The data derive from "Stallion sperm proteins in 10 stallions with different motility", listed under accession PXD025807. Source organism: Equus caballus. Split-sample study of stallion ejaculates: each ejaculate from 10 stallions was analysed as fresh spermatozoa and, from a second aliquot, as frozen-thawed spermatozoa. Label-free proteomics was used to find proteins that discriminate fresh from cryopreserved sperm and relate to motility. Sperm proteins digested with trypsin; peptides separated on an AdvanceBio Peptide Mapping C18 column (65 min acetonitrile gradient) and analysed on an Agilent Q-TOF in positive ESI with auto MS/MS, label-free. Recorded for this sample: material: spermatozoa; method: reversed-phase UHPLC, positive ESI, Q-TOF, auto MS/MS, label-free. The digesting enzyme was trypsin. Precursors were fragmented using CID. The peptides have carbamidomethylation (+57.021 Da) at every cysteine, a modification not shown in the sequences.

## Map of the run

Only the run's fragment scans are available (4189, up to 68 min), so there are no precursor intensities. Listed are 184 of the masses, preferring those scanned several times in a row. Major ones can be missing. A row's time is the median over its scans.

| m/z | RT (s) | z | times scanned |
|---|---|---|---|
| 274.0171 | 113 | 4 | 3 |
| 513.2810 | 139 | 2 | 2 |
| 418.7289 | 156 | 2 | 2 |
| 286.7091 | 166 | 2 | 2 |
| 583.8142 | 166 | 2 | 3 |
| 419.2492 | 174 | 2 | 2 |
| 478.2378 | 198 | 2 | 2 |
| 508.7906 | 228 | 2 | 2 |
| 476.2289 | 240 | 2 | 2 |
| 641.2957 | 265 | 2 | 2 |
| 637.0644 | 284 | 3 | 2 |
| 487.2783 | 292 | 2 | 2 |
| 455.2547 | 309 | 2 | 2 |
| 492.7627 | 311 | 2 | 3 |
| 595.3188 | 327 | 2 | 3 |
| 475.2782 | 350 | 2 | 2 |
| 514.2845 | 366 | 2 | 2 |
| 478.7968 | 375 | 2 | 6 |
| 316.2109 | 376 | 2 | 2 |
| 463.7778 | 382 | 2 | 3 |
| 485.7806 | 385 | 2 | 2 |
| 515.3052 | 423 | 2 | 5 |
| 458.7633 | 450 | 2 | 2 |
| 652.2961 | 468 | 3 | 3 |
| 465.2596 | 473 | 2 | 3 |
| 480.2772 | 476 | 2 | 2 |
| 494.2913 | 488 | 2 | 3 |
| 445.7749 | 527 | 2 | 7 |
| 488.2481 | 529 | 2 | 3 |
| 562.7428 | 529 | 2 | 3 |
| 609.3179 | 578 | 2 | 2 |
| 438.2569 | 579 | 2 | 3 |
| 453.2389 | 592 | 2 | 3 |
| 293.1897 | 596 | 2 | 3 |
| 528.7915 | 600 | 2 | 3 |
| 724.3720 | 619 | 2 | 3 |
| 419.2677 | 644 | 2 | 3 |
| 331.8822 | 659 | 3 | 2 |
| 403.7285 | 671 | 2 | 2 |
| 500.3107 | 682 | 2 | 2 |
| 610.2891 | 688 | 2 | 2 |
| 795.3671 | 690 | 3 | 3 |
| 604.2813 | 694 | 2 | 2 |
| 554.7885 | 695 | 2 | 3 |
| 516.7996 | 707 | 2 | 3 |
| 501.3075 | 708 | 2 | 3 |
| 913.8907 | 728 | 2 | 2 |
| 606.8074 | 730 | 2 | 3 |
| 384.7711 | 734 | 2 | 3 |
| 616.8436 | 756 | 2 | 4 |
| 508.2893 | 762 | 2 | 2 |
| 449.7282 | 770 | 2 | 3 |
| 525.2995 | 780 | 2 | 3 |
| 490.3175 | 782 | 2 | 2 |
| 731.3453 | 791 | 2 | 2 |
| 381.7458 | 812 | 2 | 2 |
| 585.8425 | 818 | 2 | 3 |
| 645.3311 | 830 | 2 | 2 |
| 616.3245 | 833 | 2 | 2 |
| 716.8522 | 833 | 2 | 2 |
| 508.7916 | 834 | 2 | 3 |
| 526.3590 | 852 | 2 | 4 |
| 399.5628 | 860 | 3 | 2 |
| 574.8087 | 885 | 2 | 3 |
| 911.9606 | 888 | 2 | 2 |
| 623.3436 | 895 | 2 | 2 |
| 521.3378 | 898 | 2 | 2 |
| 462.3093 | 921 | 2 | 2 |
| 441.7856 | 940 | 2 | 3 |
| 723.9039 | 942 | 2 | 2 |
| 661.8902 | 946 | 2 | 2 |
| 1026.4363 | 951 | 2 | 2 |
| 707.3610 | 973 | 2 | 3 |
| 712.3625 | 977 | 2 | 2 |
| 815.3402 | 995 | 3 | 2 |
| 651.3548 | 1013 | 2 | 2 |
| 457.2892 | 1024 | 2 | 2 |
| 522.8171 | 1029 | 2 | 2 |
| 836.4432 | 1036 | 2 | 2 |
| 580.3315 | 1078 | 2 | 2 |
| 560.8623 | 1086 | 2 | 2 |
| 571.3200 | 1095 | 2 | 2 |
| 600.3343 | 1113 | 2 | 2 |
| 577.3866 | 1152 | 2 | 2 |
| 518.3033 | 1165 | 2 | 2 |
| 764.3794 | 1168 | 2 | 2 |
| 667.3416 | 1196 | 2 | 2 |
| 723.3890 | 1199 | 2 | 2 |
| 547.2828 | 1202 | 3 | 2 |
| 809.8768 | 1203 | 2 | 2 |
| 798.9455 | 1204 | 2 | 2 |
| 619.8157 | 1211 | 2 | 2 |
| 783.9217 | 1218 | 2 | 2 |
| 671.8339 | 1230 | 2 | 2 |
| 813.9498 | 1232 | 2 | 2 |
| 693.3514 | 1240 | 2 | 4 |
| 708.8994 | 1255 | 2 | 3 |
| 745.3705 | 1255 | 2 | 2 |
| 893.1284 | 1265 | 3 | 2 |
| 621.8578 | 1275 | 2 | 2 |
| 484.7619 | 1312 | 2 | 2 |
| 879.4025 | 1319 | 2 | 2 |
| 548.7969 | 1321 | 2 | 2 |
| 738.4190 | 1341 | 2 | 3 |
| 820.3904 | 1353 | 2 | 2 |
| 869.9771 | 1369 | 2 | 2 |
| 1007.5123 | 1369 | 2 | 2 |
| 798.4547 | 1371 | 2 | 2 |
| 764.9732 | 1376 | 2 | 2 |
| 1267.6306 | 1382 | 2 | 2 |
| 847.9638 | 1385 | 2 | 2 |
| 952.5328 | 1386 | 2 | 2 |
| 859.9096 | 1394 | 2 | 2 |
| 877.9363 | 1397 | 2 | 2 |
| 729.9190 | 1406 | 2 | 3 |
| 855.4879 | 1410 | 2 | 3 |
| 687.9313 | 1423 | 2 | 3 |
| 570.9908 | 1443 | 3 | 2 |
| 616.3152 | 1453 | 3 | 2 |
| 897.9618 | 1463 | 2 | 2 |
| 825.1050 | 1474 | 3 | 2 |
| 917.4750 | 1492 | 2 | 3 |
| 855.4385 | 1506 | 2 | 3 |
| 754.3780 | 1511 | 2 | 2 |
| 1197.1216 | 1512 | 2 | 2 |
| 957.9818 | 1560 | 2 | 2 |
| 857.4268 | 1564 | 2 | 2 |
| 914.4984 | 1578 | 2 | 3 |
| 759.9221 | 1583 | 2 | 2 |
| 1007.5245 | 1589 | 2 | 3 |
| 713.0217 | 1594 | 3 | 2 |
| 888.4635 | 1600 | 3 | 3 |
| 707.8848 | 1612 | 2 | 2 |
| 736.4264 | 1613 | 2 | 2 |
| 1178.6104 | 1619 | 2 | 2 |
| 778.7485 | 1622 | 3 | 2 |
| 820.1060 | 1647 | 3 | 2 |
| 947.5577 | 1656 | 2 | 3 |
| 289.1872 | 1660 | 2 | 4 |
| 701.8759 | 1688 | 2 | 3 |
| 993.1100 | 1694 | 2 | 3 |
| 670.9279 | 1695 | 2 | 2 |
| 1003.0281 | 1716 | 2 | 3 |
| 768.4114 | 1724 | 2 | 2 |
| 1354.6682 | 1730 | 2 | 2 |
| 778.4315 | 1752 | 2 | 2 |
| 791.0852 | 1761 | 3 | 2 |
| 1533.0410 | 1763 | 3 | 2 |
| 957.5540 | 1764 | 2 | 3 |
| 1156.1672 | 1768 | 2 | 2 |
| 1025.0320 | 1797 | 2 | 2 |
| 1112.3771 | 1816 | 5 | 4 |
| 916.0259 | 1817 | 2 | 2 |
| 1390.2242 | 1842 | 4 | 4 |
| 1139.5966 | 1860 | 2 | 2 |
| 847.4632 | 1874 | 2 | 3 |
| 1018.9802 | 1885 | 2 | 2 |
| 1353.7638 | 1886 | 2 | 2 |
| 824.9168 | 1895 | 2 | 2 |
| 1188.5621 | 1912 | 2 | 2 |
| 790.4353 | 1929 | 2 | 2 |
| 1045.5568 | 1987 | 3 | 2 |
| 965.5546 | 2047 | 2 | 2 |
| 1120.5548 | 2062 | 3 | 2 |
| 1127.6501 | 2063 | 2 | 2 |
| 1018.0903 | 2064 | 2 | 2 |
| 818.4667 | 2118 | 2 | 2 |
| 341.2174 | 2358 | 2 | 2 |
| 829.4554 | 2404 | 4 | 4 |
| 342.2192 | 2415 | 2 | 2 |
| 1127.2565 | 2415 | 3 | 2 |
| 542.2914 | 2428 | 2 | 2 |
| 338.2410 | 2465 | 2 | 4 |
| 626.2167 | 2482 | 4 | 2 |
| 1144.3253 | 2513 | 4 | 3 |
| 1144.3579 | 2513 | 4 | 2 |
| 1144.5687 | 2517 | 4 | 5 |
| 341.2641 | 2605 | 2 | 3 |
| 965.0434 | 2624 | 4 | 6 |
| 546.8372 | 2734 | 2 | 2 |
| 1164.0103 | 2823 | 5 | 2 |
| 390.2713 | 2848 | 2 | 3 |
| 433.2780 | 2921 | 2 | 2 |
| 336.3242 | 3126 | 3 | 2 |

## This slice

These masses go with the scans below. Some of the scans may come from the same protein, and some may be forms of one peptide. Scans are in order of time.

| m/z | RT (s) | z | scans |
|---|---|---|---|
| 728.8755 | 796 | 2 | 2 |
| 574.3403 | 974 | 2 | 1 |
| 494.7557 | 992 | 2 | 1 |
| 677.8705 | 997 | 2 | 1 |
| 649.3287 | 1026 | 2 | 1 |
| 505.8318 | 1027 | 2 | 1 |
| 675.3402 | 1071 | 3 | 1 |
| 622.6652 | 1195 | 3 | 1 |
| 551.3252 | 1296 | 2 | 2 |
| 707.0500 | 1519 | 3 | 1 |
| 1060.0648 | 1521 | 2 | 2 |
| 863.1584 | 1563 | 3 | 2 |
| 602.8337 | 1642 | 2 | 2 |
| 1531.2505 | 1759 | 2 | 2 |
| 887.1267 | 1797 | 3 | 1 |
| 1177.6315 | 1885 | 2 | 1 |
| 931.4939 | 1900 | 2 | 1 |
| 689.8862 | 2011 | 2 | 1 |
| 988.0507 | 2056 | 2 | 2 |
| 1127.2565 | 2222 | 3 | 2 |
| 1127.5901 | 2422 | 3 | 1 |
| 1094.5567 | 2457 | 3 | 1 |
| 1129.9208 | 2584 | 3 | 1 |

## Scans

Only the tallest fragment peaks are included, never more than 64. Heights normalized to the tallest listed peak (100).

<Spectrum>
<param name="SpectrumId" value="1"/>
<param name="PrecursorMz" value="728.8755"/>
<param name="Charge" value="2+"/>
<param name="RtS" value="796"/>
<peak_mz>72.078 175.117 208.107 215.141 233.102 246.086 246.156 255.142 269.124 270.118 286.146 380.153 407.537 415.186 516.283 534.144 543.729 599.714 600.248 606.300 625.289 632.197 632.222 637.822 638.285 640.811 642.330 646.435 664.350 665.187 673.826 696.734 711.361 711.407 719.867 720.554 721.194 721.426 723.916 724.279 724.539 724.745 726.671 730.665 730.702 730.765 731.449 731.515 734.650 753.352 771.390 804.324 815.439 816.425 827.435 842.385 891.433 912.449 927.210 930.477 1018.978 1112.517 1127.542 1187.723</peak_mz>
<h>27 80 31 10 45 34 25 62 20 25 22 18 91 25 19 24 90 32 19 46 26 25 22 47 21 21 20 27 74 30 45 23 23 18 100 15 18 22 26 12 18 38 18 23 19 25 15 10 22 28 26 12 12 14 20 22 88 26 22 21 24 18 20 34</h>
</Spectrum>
Top hit: ERQLDEAVGNVAR
P(correct): 99%
From: A-kinase anchoring protein 4 (AKAP4, F6Y5Z4)
Interpreted peaks:
719.867,precursor-H2O++
175.117,y1
664.350,y12++
606.300,b11++
753.352,b6-H2O
72.078,immonium V
625.289,b5-NH3
912.449,y9-H2O
246.156,y2
286.146,b2
842.385,b7
930.477,y9
642.330,b5
269.124,b2-NH3
516.283,y5
1112.517,b10
815.439,y8

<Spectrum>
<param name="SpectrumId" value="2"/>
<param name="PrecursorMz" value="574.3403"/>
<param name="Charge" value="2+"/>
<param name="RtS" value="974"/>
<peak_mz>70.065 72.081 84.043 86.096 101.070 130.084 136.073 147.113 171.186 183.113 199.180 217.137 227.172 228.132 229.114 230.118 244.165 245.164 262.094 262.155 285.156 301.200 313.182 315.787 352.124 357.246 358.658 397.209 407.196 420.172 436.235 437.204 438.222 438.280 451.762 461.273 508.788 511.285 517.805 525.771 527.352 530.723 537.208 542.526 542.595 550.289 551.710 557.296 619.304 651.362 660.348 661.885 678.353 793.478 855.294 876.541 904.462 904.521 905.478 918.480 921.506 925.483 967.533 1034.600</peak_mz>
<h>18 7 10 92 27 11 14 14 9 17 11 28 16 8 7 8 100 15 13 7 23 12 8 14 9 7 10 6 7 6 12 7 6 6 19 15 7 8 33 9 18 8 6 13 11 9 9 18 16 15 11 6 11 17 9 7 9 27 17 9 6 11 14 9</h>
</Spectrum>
Top hit: ILQHEGLLPK
P(correct): 90%
From: Sperm microtubule inner protein 5 (SPMIP5, F7C5N0)
Interpreted peaks:
244.165,y2
86.096,immonium L/I
517.805,y9++
904.521,b8
101.070,immonium Q
527.352,y5
70.065,immonium P
227.172,b2
147.113,y1
660.348,b6-H2O
678.353,b6
199.180,a2
130.084,y1-NH3
84.043,immonium E-H2O
1034.600,y9
357.246,y3
921.506,y8

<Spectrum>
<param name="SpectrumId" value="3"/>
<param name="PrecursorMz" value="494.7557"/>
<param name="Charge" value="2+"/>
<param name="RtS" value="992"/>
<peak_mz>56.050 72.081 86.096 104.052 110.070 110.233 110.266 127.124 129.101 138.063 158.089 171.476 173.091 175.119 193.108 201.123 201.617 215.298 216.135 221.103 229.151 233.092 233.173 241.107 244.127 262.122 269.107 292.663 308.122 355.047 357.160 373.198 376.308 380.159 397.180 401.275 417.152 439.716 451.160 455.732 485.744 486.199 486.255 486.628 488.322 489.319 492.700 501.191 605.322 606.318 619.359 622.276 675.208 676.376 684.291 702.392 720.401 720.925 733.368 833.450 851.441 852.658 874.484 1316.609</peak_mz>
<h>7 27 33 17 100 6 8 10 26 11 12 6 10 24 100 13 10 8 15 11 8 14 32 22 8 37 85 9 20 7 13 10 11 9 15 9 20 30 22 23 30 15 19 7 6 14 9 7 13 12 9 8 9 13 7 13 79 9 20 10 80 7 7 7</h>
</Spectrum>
Top hit: HMTMSILR
P(correct): 99%
From: Inactive serine protease 54 (PRSS54, F7C934)
Interpreted peaks:
110.070,immonium H
269.107,b2
851.441,y7
720.401,y6
86.096,immonium L/I
485.744,precursor-H2O++
175.119,y1
241.107,a2
104.052,immonium M
201.123,internal SI
702.392,y6-H2O
833.450,y7-H2O
619.359,y5
501.191,b4
488.322,y4

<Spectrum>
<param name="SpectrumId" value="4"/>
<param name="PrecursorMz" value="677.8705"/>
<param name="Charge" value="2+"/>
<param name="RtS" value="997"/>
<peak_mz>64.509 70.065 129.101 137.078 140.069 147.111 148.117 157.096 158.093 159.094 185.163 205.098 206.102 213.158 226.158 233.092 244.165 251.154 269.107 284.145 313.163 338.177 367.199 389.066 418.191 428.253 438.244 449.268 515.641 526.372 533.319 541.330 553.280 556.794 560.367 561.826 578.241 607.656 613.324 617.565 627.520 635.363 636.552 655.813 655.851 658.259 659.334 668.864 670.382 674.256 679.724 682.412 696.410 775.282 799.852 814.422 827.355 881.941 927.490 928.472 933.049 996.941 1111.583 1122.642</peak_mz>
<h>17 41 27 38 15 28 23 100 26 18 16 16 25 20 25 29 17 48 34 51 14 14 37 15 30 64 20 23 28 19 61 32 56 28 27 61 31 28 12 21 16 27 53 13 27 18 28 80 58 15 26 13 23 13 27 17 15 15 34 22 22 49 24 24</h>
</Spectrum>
Top hit: TMGPAKVELPSPK
P(correct): 99%
From: Enkurin, TRPC channel interacting protein (ENKUR, F6VQA4)
Interpreted peaks:
668.864,precursor-H2O++
428.253,y4
561.826,y11++
533.319,y10++
670.382,y6
70.065,immonium P
927.490,b9
541.330,y5
233.092,b2
147.111,y1
129.101,y1-H2O
1122.642,y11
1111.583,b11
449.268,y8++
244.165,y2
814.422,b8
205.098,a2

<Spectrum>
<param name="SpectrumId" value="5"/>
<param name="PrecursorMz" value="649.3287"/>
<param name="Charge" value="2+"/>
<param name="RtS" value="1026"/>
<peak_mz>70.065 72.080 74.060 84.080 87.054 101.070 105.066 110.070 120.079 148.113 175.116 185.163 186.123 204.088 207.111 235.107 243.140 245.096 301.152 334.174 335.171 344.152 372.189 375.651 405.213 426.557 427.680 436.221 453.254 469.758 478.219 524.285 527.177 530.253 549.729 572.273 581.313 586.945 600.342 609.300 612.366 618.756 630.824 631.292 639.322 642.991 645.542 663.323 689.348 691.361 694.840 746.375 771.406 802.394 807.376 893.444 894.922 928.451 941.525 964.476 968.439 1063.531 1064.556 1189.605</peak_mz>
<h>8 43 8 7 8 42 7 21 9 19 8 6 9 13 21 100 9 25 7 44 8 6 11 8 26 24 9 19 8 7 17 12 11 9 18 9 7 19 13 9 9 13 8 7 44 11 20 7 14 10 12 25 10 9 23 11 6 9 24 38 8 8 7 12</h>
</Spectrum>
Top hit: YAVAFGSEAVQR
P(correct): 99%
From: H2B.L histone variant 1 (H2BL1, A0A3Q2L353)
Interpreted peaks:
235.107,b2
334.174,b3
72.080,immonium V
101.070,immonium Q
964.476,y9
405.213,b4
746.375,y7
807.376,b8-H2O
207.111,a2
689.348,y6
893.444,y8
120.079,immonium F
609.300,b6
175.116,y1
1063.531,y10

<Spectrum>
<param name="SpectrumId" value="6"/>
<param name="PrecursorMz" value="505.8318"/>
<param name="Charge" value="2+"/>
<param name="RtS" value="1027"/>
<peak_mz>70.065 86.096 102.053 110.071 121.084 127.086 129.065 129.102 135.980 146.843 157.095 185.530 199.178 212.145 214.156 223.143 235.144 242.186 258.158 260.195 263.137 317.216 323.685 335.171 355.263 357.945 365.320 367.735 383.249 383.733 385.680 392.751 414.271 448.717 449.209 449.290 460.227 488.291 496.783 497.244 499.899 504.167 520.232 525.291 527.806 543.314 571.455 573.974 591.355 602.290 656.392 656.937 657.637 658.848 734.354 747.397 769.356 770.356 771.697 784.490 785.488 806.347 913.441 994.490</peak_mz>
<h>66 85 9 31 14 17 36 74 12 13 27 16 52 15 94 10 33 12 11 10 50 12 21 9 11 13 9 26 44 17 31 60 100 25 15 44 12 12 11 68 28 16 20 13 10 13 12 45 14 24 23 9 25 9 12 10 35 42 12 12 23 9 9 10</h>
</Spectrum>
Top hit: LIKLEPGLK
P(correct): 99%
From: Hydroxyacylglutathione hydrolase, mitochondrial (HAGH, A0A3Q2HK14)
Interpreted peaks:
414.271,y4
86.096,immonium L/I
129.102,y1-H2O
70.065,immonium P
392.751,y7++
199.178,a2
449.290,y8++
656.392,y6
543.314,y5
317.216,y3
242.186,y2-H2O
784.490,y7
260.195,y2

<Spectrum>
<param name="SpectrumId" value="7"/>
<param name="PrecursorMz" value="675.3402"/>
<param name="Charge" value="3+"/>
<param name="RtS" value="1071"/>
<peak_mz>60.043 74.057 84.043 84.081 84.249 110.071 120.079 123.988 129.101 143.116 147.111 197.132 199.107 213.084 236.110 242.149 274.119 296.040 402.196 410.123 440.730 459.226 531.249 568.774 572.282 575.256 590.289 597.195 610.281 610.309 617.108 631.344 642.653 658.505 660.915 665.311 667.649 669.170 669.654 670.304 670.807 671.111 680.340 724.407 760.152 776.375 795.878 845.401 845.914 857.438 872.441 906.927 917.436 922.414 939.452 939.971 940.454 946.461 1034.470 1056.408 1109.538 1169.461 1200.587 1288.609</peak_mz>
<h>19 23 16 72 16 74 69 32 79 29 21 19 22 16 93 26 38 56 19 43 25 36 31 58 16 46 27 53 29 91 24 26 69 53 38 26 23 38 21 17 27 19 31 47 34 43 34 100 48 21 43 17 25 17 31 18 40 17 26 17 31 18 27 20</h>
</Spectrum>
Top hit: VPDFSDYRRPEVLDSTK
P(correct): 90%
From: Cytochrome b-c1 complex subunit Rieske, mitochondrial (UQCRFS1, F6QGE9)
Interpreted peaks:
845.401,b14++
129.101,y1-H2O
84.081,immonium K-NH3
120.079,immonium F
568.774,b9++
459.226,b4
939.452,b16++
669.654,precursor-NH3+++
147.111,y1
197.132,b2
84.043,immonium E-H2O

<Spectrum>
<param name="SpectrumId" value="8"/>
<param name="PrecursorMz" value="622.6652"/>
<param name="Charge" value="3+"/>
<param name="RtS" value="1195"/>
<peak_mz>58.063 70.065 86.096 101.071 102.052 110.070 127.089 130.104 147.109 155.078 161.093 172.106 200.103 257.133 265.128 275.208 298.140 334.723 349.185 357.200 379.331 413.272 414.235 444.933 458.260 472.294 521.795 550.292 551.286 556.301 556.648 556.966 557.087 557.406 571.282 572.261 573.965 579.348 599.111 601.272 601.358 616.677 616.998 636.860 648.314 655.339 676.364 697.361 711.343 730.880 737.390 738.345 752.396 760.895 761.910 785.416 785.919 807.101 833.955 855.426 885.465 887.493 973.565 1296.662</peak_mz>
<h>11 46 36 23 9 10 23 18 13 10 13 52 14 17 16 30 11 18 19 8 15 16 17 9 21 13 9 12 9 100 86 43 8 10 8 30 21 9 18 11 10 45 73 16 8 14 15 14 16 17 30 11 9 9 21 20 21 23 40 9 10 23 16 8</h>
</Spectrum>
Top hit: QAPPAEFIPAHVAFDKK
P(correct): 90%
From: EF-hand domain-containing protein 1 (EFHC1, A0A9L0R456)
Interpreted peaks:
556.301,y15+++
616.998,precursor-NH3+++
172.106,a2
70.065,immonium P
833.955,y15++
86.096,immonium L/I
275.208,y2
101.071,a1
458.260,y8++
785.919,y14++ iso1
785.416,y14++
636.860,y11++
200.103,b2
298.140,internal PAE
110.070,immonium H

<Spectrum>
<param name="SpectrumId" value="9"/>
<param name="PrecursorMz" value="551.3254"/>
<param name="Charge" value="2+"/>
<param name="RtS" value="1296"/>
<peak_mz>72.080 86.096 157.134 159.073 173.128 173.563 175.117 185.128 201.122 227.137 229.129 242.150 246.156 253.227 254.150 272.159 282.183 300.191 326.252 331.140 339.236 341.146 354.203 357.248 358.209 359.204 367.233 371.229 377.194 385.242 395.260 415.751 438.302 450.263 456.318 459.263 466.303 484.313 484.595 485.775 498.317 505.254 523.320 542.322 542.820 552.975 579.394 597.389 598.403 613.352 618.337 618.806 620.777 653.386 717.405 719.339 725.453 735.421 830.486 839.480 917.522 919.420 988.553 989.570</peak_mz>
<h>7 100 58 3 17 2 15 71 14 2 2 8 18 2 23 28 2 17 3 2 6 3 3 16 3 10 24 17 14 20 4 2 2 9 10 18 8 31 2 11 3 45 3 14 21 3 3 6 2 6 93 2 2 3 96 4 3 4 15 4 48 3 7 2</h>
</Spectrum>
Top hit: LASLVIQMAR
P(correct): 99%
From: A-kinase anchoring protein 4 (AKAP4, F6Y5Z4)
Interpreted peaks:
86.096,immonium L/I
717.405,y6
618.337,y5
185.128,b2
157.134,a2
917.522,y8
505.254,y4
484.313,b5
272.159,b3
367.233,b4-H2O
254.150,b3-H2O
542.820,precursor-NH3++
385.242,b4
459.263,y8++
246.156,y2
173.128,internal SL-CO
300.191,internal SLV
371.229,internal ASLV
357.248,a4
175.117,y1
830.486,y7
542.322,precursor-H2O++
201.122,internal SL
377.194,y3
485.775,y9-H2O++
456.318,a5
359.204,y6++
450.263,y8-H2O++
242.150,internal IQ
466.303,b5-H2O
988.553,y9
72.080,immonium V
597.389,b6
839.480,b8-NH3
579.394,b6-H2O
725.453,b7
229.129,y2-NH3
331.140,internal QMA
415.751,y7++

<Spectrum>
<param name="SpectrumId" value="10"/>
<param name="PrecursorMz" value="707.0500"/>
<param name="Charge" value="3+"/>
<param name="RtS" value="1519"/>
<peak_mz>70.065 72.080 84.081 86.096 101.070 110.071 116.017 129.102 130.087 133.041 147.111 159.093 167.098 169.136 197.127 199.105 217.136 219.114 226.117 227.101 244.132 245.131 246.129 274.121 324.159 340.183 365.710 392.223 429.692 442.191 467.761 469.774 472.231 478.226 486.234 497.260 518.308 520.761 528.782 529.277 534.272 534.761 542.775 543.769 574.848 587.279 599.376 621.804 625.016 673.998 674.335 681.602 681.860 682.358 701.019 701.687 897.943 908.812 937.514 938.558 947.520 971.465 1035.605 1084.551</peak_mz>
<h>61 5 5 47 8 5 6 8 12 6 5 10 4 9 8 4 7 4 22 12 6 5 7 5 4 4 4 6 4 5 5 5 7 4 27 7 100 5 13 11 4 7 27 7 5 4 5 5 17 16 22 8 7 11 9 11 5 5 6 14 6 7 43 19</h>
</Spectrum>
Top hit: PQTDKQICIPPELPELLK
P(correct): 90%
From: Rhophilin associated tail protein 1 (ROPN1, F6VE27)
Interpreted peaks:
518.308,y9++
70.065,immonium P
86.096,immonium L/I
1035.605,y9
486.234,b8++
542.775,b9++
226.117,b2
1084.551,b9
938.558,y8
130.087,y1-NH3
227.101,internal PE
129.102,y1-H2O
101.070,immonium Q
971.465,b8
246.129,internal IC-CO
947.520,y16++
133.041,immonium C(cam)
147.111,y1
469.774,y8++
442.191,b4
574.848,y10++
84.081,immonium K-NH3
599.376,y5
274.121,internal IC
534.272,b9-NH3++
340.183,internal PEL
199.105,internal PE-CO

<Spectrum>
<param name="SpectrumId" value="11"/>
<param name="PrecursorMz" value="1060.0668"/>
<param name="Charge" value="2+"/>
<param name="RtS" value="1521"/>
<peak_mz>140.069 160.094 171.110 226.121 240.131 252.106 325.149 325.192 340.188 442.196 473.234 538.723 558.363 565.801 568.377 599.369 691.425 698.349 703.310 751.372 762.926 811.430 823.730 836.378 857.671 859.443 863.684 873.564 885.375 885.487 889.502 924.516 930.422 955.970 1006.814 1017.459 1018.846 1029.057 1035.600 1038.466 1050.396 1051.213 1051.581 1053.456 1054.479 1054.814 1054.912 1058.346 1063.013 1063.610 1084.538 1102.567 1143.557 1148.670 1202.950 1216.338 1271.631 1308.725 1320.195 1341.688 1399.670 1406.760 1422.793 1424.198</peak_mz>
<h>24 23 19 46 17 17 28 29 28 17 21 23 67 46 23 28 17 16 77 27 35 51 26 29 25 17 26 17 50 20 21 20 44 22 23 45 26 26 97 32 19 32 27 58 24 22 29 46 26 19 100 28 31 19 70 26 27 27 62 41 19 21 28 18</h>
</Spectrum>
Same neutral mass as scan 10, at another charge and at about the same time. Shared peaks include scan 10's b2, b4, b9, y5 and y9.
Top hit: PQTDKQICIPPELPELLK
P(correct): 90%
From: Rhophilin associated tail protein 1 (ROPN1, F6VE27)
Interpreted peaks:
1084.538,b9
1035.600,y9
811.430,b7
226.121,b2
340.188,internal PEL
599.369,y5
1051.581,precursor-NH3++
1308.725,y11
473.234,internal QTDK
1148.670,y10
442.196,b4
698.349,b6

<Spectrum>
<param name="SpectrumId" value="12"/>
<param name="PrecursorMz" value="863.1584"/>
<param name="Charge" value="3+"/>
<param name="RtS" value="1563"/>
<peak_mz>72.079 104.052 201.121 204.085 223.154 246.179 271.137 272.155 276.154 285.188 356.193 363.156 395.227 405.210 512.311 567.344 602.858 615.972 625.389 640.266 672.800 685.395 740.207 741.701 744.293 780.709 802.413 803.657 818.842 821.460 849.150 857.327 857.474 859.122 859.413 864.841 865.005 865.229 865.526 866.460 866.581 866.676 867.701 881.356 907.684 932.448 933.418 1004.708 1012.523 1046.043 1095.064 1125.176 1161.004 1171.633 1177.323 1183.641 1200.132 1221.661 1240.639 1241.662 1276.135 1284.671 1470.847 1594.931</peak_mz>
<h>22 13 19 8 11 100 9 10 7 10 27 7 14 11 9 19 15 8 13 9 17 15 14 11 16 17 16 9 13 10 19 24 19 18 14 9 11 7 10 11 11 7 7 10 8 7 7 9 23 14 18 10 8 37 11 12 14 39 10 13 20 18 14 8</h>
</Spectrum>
Top hit: unknown

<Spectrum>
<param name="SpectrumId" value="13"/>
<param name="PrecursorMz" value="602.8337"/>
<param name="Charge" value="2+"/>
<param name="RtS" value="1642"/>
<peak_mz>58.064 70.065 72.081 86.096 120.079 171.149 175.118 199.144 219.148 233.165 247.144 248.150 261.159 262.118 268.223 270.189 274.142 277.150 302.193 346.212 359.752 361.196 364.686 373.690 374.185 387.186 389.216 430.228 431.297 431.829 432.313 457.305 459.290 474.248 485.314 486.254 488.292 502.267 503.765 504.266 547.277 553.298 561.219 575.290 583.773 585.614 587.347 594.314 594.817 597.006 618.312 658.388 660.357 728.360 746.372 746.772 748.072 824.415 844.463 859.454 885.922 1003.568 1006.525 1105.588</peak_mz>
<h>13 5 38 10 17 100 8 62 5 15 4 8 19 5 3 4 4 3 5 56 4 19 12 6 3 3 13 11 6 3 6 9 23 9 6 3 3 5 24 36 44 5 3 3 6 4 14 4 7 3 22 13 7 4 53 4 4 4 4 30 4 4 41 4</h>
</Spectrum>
Top hit: VVFIQAWWR
P(correct): 99%
From: IQ motif containing F5 (IQCF5, F6PJS5)
Interpreted peaks:
171.149,a2
199.144,b2
346.212,b3
746.372,y5
547.277,y3
1006.525,y7
72.081,immonium V
859.454,y6
503.765,y7++
459.290,b4
618.312,y4
361.196,y2
261.159,internal FI
120.079,immonium F
233.165,internal FI-CO
587.347,b5
658.388,b6
389.216,internal FIQ
430.228,y6++
86.096,immonium L/I
175.118,y1
373.690,y5++
431.297,a4
219.148,internal VF-CO
553.298,y8++
247.144,internal VF
1105.588,y8
844.463,b7
594.314,precursor-NH3++

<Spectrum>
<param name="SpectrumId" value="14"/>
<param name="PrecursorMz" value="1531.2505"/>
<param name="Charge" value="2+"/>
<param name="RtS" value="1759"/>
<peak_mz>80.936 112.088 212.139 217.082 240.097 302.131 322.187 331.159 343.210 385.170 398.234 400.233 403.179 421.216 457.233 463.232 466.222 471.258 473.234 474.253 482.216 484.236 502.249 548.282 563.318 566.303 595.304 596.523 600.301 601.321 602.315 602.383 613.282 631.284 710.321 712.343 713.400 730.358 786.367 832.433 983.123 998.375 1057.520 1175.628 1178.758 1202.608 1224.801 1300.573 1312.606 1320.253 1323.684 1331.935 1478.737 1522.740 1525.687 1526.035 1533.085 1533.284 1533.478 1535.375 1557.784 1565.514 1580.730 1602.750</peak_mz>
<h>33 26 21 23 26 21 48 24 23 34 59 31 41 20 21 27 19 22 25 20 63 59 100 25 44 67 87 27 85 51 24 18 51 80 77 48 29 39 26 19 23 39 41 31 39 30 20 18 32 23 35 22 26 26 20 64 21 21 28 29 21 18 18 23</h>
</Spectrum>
Top hit: SVGSPFVVEATGAYLSLEETSSHIEAGAPR
P(correct): 90%
From: Glyceraldehyde-3-phosphate dehydrogenase (GAPDHS, A0A3Q2LU41)
Interpreted peaks:
600.301,y6
400.233,y4
1202.608,b13
713.400,y7
112.088,immonium R-NH3
1522.740,precursor-NH3++
1478.737,b15
331.159,b4
343.210,y3
471.258,y5
832.433,y8-H2O

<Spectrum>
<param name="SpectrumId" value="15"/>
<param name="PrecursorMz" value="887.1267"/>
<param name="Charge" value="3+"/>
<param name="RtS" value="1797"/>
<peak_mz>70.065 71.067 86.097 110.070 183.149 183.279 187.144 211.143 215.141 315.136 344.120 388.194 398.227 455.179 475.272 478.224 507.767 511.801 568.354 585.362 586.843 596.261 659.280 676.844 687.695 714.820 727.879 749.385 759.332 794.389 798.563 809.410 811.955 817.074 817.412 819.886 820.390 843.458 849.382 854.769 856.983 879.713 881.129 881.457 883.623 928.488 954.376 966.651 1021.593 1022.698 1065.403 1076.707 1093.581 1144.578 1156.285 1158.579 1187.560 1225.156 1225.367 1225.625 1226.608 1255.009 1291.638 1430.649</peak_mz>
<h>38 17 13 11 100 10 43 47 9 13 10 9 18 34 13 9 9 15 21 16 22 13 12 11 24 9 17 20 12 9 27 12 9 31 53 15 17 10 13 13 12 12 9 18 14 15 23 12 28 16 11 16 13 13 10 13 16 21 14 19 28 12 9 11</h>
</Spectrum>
Top hit: PLPDSMFCAQQIHIPPELPDILK
P(correct): 60%
From: Ropporin-1-like protein (ROPN1L, F6ZXW0), if the peptide is right
Interpreted peaks:
183.149,a2
817.412,y21+++ iso1
211.143,b2
187.144,y3++
70.065,immonium P
817.074,y21+++
1021.593,y9
881.457,precursor-NH3+++
820.390,b14++ iso1
585.362,y5
819.886,b14++
86.097,immonium L/I
854.769,y22+++
110.070,immonium H
881.129,precursor-H2O+++
811.955,y14-H2O++

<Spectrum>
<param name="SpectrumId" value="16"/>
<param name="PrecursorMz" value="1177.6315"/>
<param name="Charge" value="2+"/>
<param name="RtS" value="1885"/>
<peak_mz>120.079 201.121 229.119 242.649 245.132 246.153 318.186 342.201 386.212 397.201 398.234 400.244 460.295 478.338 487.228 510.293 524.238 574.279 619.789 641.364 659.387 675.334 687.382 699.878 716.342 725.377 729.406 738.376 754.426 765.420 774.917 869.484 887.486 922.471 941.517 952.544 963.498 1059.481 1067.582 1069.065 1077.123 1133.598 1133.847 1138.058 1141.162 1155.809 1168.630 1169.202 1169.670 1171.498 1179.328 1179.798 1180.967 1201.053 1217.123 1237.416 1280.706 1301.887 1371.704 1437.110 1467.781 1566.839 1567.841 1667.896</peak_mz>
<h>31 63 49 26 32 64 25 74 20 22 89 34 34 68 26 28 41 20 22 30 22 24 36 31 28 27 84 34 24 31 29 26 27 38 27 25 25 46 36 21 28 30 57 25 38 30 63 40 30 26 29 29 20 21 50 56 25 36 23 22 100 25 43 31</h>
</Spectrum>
Top hit: DILMTLTVGELTDHELITIAR
P(correct): 99%
From: EF-hand domain-containing family member C2 (EFHC2, A0A3Q2IC36)
Interpreted peaks:
1467.781,y13
342.201,b3
246.153,y2
1168.630,y10
201.121,a2
229.119,b2
1567.841,y14 iso1
687.382,b6
1067.582,y9
460.295,y4
1667.896,y15
641.364,y11++
774.917,y14-H2O++
725.377,y13-H2O++
941.517,y17++
887.486,b8
869.484,b8-H2O
1566.839,y14
952.544,y8

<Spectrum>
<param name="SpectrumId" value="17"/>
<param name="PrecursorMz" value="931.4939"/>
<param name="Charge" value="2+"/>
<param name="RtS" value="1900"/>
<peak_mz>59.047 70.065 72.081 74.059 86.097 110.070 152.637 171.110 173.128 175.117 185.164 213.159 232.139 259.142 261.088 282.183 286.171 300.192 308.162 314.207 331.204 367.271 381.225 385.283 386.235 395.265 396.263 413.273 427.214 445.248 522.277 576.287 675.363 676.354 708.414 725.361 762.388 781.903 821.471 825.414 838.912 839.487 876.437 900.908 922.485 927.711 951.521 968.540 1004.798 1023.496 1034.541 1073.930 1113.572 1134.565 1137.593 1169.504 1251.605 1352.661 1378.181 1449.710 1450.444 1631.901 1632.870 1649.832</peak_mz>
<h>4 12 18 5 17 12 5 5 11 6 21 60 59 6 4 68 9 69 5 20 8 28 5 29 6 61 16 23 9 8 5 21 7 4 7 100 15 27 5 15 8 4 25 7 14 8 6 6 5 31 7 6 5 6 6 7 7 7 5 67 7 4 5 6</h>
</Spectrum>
Top hit: VLSLPTDLFNSVMNVGR
P(correct): 99%
From: Rhophilin associated tail protein 1 (ROPN1, F6VE27)
Interpreted peaks:
725.361,y13++
300.192,b3
282.183,b3-H2O
1449.710,y13
395.265,b4-H2O
213.159,b2
232.139,y2
1023.496,y9
781.903,y14++
876.437,y8
413.273,b4
576.287,y5
185.164,a2
314.207,internal LSL
72.081,immonium V
86.097,immonium L/I
762.388,y7
825.414,y15++
922.485,precursor-H2O++
70.065,immonium P
427.214,internal LPTD
331.204,y3
445.248,y4
1352.661,y12
1251.605,y11
675.363,y6
175.117,y1
968.540,b9-H2O
1649.832,y15
74.059,immonium T
821.471,b8-H2O
839.487,b8

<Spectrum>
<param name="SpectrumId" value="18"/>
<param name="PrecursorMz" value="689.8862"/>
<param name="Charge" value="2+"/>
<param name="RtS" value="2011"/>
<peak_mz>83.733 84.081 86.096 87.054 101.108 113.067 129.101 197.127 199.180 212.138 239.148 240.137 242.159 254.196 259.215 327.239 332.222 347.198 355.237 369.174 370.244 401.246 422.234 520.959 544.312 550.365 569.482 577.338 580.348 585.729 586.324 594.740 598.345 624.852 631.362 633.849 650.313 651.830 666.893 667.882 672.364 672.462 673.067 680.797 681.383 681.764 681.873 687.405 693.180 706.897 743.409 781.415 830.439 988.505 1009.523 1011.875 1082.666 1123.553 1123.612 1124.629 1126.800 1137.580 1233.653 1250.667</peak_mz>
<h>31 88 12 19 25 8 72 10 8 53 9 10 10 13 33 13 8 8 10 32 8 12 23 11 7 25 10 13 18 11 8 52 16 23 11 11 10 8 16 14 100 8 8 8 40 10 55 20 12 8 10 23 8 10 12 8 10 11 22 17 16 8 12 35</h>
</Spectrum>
Top hit: unidentified

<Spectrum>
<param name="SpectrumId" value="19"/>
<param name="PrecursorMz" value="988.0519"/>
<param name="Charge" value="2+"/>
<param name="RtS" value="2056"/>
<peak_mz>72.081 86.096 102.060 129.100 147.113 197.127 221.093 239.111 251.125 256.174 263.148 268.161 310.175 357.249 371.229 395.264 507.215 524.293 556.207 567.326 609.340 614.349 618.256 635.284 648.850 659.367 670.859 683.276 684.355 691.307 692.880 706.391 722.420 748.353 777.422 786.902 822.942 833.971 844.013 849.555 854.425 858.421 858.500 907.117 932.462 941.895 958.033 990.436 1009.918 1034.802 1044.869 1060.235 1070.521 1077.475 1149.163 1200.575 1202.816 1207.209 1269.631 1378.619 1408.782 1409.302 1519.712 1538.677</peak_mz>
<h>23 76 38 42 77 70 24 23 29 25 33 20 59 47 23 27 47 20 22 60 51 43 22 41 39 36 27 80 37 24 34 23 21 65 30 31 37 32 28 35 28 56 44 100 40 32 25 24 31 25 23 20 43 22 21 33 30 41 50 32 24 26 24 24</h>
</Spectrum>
Top hit: VRPVDPIEYLALWIYK
P(correct): 90%
From: DPY30 domain-containing protein 1 (DYDC1, A0A9L0RAW1)
Interpreted peaks:
147.113,y1
86.096,immonium L/I
567.326,b5
310.175,y2
609.340,y4
129.100,y1-H2O
256.174,b2
1408.782,y11
72.081,immonium V
722.420,y5

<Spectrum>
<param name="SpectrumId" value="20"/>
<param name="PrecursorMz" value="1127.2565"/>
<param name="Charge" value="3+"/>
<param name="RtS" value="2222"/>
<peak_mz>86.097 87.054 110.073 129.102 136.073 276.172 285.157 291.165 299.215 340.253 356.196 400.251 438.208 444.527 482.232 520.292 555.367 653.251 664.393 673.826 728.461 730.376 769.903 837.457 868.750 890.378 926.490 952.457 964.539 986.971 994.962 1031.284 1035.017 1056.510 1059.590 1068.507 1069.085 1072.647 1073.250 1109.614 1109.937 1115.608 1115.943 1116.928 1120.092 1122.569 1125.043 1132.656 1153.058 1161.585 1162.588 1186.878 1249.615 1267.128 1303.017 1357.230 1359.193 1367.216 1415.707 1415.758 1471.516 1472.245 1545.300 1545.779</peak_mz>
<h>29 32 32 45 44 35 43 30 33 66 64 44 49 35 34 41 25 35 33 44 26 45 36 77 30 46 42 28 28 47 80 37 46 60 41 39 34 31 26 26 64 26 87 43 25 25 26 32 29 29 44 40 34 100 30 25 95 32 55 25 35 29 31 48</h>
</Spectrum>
Top hit: NFGSYVTHETKHFIYFYLGQVAILLFKSG
P(correct): 60%
From: Dynein light chain LC8-type 2 (DYNLL2, A0A3Q2GTG5), if the peptide is right
Interpreted peaks:
136.073,immonium Y
664.393,y6
87.054,a1
1132.656,y11
110.073,immonium H
1545.300,b26++
291.165,y3
86.097,immonium L/I
1153.058,b19++

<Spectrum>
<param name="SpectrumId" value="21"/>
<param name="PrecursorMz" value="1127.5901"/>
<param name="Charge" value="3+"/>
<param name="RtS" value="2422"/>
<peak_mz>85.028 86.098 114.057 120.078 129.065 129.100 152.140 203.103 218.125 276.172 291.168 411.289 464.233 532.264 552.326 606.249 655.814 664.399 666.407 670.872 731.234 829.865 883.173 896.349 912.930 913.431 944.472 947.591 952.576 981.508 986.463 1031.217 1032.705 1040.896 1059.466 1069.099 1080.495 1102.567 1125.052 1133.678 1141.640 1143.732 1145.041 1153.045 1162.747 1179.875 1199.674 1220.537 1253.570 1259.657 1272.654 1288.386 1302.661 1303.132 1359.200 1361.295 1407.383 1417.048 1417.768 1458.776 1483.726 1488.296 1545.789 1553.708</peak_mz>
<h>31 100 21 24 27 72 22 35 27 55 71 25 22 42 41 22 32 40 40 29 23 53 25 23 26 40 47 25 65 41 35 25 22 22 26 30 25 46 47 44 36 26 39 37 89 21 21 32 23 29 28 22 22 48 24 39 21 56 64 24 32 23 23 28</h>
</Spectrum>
Top hit: NFGSYVTHETKHFIYFYLGQVAILLFKSG via the M+1 peak
P(correct): 25%
From: Dynein light chain LC8-type 2 (DYNLL2, A0A3Q2GTG5), if the peptide is right
Interpreted peaks:
86.098,immonium L/I
291.168,y3
913.431,b15++ iso1
664.399,y6
1153.045,b19++
986.463,b16++
912.930,b15++
1059.466,b17-NH3++
947.591,y9
120.078,immonium F

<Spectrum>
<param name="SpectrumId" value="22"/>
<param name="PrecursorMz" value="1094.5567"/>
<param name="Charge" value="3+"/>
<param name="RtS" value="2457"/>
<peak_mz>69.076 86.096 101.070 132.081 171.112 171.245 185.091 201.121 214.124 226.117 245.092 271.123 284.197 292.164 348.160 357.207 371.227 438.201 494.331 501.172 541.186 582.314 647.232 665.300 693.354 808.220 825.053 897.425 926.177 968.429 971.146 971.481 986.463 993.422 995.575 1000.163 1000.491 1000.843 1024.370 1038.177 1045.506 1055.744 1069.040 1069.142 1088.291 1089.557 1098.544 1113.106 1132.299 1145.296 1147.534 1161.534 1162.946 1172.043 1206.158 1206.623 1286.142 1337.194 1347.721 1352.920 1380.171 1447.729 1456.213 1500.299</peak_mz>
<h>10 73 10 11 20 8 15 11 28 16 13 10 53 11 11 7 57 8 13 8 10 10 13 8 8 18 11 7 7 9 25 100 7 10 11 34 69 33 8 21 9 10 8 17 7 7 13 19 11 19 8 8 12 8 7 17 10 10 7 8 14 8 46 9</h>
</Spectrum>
Top hit: AVISPGGECSVDDLSFYINRLASLVIQMAR
P(correct): 60%
From: A-kinase anchoring protein 4 (AKAP4, F6Y5Z4), if the peptide is right
Interpreted peaks:
86.096,immonium L/I
1000.491,y27+++ iso1
371.227,b4
284.197,b3
1456.213,y26++
1000.163,y27+++
171.112,b2
1113.106,y19++
1380.171,b26-H2O++
1286.142,y22++
582.314,b7
101.070,immonium Q
693.354,b8-H2O
501.172,internal PGGEC
1147.534,b21++
1447.729,y26-NH3++
1206.158,y21++

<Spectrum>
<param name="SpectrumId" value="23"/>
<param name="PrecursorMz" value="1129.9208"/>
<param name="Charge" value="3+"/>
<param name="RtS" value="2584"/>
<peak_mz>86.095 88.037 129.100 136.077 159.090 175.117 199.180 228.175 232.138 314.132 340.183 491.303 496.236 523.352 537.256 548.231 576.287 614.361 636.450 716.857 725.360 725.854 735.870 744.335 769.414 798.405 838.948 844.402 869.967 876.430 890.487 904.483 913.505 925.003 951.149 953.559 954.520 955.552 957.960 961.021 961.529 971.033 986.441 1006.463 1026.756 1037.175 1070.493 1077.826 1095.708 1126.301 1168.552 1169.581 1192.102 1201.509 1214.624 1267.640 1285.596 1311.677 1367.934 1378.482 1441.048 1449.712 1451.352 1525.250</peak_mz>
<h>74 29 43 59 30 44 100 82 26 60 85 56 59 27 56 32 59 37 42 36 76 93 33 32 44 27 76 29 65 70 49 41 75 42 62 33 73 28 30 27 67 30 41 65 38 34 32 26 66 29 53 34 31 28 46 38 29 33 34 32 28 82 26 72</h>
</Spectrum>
Against scan 17, the neutral mass is about 1525.77 Da heavier. The peaks in common include scan 17's y1, y2, y5, y8, y13 and y13++.
Top hit: LIINADELAQMWKVLSLPTDLFNSVMNVGR
P(correct): 90%
From: Rhophilin associated tail protein 1 (ROPN1, F6VE27)
Interpreted peaks:
199.180,a2
1449.712,y13
725.360,y13++
913.505,b16++
86.095,immonium L/I
876.430,y8
961.529,b17-NH3++
1006.463,y9-NH3
869.967,b15++
314.132,internal PTD
576.287,y5
769.414,b7
175.117,y1
904.483,b16-H2O++
716.857,y13-NH3++
159.090,immonium W
961.021,b17-H2O++
232.138,y2

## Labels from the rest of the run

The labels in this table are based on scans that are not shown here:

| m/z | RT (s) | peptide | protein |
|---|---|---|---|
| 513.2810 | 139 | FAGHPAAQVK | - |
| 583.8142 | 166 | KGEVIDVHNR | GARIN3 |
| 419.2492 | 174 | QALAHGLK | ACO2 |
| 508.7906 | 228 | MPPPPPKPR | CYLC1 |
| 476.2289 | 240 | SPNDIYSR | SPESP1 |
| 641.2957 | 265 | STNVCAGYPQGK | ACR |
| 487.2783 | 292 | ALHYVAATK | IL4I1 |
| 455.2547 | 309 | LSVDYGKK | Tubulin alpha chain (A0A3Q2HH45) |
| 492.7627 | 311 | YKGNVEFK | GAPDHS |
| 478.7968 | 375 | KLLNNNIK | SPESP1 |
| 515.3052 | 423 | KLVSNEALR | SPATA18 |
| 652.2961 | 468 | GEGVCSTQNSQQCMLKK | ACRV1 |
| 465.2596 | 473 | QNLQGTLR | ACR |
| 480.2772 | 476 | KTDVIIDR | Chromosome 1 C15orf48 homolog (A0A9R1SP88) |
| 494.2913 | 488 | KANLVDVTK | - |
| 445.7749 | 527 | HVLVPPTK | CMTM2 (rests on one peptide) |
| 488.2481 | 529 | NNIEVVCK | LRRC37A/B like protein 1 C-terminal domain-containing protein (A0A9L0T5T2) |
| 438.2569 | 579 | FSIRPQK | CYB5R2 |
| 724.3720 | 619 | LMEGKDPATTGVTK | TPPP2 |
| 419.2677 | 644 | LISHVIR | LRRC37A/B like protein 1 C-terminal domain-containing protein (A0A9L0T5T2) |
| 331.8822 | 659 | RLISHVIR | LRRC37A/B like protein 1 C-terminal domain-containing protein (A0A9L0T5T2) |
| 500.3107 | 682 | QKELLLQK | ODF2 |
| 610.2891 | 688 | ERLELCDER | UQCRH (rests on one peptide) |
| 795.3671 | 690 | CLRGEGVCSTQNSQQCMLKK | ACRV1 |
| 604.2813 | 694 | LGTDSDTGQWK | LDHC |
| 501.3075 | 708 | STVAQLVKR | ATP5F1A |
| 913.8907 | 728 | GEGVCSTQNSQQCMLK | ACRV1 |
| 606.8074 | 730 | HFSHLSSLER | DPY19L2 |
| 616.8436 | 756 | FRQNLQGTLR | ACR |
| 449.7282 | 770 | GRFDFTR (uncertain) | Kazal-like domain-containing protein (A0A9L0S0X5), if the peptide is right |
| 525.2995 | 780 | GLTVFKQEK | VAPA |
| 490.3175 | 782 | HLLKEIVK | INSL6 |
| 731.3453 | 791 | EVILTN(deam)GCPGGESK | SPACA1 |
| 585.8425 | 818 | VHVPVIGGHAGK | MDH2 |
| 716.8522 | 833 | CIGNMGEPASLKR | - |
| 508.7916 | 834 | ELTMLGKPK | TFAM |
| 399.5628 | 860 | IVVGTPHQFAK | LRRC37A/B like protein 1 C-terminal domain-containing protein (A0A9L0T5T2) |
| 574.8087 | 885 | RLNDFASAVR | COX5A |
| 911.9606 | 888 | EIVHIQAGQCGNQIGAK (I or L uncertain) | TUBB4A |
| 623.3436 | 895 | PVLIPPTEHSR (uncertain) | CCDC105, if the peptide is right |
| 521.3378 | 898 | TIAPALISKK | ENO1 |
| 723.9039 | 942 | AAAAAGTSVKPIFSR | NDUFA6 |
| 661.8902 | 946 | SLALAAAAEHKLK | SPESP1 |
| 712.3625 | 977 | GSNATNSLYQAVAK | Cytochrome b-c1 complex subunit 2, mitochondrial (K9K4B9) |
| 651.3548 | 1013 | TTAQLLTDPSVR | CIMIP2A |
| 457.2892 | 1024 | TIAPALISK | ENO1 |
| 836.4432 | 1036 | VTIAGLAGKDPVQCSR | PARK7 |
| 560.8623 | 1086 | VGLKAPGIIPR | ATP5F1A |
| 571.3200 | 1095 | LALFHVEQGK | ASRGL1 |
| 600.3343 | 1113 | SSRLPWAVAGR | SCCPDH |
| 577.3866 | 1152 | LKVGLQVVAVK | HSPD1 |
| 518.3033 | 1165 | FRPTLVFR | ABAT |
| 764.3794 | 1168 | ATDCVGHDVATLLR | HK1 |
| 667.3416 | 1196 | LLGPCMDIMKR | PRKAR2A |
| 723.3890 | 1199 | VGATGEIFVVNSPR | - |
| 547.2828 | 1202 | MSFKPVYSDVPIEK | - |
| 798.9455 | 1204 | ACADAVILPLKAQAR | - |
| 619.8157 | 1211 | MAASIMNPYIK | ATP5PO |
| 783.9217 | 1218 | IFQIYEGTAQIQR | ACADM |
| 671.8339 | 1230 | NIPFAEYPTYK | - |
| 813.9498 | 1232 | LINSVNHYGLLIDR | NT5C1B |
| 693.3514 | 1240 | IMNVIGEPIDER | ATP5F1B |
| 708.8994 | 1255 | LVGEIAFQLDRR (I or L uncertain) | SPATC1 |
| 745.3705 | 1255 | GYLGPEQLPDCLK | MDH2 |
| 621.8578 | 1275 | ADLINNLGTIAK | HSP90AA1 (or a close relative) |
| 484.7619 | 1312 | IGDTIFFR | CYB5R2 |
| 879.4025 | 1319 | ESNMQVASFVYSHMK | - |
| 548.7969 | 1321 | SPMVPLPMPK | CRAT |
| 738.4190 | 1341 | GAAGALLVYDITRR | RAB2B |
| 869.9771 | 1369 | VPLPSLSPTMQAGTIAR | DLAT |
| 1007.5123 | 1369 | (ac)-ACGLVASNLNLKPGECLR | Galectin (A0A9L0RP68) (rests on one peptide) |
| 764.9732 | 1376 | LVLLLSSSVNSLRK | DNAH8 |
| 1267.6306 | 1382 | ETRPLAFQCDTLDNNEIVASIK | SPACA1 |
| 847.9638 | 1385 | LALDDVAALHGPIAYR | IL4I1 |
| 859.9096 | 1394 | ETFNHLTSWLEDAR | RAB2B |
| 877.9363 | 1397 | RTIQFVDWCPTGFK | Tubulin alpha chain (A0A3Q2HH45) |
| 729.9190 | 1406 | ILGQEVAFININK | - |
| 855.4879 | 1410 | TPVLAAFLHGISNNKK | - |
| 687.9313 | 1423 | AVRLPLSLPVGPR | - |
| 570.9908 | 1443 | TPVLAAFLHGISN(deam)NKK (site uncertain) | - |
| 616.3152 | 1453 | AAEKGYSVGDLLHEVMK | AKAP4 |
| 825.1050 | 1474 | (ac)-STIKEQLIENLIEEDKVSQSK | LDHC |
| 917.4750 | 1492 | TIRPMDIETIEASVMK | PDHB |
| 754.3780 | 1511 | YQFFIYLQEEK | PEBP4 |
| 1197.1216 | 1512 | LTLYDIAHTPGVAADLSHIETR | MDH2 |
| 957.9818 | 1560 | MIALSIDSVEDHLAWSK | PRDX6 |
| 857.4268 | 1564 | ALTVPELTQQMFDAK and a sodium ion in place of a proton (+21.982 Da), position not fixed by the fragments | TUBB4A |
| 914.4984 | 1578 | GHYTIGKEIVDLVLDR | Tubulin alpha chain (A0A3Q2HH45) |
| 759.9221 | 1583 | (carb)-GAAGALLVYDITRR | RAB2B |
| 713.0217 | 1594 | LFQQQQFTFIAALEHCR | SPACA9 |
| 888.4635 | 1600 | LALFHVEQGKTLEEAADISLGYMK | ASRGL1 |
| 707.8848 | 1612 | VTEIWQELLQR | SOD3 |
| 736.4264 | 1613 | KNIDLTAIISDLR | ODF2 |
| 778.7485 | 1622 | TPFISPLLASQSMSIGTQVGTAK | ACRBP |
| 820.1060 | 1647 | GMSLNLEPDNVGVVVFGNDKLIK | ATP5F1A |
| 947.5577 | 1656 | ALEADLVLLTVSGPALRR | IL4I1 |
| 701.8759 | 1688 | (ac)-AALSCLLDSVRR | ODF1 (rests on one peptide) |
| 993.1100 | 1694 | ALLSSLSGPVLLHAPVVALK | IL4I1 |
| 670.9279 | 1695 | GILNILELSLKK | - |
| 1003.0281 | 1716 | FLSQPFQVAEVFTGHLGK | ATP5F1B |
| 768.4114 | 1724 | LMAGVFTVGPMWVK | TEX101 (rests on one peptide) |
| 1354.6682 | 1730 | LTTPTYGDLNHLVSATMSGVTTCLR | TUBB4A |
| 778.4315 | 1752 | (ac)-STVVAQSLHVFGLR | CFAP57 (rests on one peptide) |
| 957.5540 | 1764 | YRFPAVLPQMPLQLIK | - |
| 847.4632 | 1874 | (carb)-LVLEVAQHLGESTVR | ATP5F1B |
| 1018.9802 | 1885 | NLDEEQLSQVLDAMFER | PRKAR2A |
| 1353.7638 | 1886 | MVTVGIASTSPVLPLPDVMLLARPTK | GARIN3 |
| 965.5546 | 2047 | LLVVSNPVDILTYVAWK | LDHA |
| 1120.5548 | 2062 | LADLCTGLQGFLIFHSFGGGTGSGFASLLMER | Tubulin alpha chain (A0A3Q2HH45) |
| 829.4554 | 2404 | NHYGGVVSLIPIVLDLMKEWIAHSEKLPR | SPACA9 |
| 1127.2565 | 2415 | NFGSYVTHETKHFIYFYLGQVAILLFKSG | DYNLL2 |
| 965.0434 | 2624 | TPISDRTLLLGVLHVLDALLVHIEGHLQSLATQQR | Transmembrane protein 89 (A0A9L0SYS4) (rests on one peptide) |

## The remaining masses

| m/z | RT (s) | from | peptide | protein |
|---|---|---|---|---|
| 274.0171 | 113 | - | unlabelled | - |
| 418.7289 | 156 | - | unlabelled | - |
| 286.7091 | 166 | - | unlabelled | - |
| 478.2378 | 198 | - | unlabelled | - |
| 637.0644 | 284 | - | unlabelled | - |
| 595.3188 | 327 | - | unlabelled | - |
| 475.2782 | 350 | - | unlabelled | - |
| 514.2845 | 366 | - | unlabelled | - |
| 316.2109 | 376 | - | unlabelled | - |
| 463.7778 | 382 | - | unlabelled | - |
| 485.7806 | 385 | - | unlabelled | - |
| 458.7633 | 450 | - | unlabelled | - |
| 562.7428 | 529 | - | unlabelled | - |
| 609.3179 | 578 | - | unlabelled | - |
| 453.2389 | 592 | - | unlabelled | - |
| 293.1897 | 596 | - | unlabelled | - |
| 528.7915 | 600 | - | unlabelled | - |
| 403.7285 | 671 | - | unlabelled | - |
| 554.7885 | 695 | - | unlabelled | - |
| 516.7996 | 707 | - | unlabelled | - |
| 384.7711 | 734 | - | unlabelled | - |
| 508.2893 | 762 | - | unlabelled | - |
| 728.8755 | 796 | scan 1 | ERQLDEAVGNVAR | AKAP4 |
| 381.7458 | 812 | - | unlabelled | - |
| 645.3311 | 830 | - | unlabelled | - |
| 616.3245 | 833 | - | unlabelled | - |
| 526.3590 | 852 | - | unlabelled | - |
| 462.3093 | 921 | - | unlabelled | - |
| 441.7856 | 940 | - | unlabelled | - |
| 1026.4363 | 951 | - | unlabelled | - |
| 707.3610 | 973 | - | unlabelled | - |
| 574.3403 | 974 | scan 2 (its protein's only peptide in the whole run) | ILQHEGLLPK | SPMIP5 (rests on one peptide) |
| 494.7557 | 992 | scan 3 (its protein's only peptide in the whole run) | HMTMSILR | PRSS54 (rests on one peptide) |
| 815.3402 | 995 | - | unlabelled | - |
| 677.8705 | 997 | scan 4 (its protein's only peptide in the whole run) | TMGPAKVELPSPK | ENKUR (rests on one peptide) |
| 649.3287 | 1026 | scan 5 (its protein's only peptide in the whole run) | YAVAFGSEAVQR | H2BL1 (rests on one peptide) |
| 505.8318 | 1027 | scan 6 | LIKLEPGLK | HAGH |
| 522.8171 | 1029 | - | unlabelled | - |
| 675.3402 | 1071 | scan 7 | VPDFSDYRRPEVLDSTK | UQCRFS1 |
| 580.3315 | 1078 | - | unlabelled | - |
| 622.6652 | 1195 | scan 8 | QAPPAEFIPAHVAFDKK | EFHC1 |
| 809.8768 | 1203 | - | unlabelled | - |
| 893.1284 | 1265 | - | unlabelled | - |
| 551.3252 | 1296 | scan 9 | LASLVIQMAR | AKAP4 |
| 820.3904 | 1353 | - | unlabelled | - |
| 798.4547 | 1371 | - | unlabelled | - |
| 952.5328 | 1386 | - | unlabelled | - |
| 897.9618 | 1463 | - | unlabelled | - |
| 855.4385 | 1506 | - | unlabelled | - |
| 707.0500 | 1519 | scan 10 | PQTDKQICIPPELPELLK | ROPN1 |
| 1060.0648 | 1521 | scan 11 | PQTDKQICIPPELPELLK | ROPN1 |
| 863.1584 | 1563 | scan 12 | unlabelled | - |
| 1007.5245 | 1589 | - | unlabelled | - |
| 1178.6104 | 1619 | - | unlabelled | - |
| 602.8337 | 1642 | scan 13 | VVFIQAWWR | IQCF5 |
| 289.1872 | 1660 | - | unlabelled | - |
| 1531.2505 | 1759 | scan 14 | SVGSPFVVEATGAYLSLEETSSHIEAGAPR | GAPDHS |
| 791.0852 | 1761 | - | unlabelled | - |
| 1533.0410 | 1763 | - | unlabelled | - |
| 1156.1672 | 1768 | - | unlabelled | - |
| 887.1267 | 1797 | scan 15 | PLPDSMFCAQQIHIPPELPDILK (uncertain) | ROPN1L, if the peptide is right |
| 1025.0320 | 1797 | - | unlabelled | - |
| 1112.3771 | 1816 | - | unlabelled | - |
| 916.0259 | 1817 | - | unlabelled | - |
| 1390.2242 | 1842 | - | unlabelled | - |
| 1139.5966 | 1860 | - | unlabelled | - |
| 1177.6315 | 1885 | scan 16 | DILMTLTVGELTDHELITIAR | EFHC2 |
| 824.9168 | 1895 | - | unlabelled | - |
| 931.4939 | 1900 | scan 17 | VLSLPTDLFNSVMNVGR | ROPN1 |
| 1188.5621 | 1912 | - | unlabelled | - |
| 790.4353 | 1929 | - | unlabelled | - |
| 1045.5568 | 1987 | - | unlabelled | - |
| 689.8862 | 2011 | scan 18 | unlabelled | - |
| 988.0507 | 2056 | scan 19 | VRPVDPIEYLALWIYK | DYDC1 |
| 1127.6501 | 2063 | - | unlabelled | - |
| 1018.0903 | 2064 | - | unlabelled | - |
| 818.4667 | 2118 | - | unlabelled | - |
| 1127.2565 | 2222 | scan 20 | NFGSYVTHETKHFIYFYLGQVAILLFKSG (uncertain) | DYNLL2, if the peptide is right |
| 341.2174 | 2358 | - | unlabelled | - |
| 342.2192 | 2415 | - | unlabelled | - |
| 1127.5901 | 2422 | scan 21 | NFGSYVTHETKHFIYFYLGQVAILLFKSG via the M+1 peak (only a guess) | DYNLL2, if the peptide is right |
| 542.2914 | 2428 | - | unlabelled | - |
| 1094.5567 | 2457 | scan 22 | AVISPGGECSVDDLSFYINRLASLVIQMAR (uncertain) | AKAP4, if the peptide is right |
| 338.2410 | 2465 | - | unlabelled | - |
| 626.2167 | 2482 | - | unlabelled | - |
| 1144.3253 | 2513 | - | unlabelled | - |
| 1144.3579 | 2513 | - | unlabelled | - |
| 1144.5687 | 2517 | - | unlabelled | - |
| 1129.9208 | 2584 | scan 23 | LIINADELAQMWKVLSLPTDLFNSVMNVGR | ROPN1 |
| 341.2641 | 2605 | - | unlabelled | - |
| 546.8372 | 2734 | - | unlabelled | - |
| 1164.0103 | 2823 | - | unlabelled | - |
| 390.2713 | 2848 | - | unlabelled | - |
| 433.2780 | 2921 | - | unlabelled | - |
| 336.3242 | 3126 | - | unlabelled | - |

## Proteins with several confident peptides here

- Scans 1 and 9: 2 peptides of A-kinase anchoring protein 4 (AKAP4, F6Y5Z4). These scans cover residues 216-225 and 825-837 of its 848 residues. Scan 22 may belong here too.
- Scans 10, 11, 17 and 23: 3 peptides of Rhophilin associated tail protein 1 (ROPN1, F6VE27). These scans cover residues 2-19 and 83-112 of its 212 residues.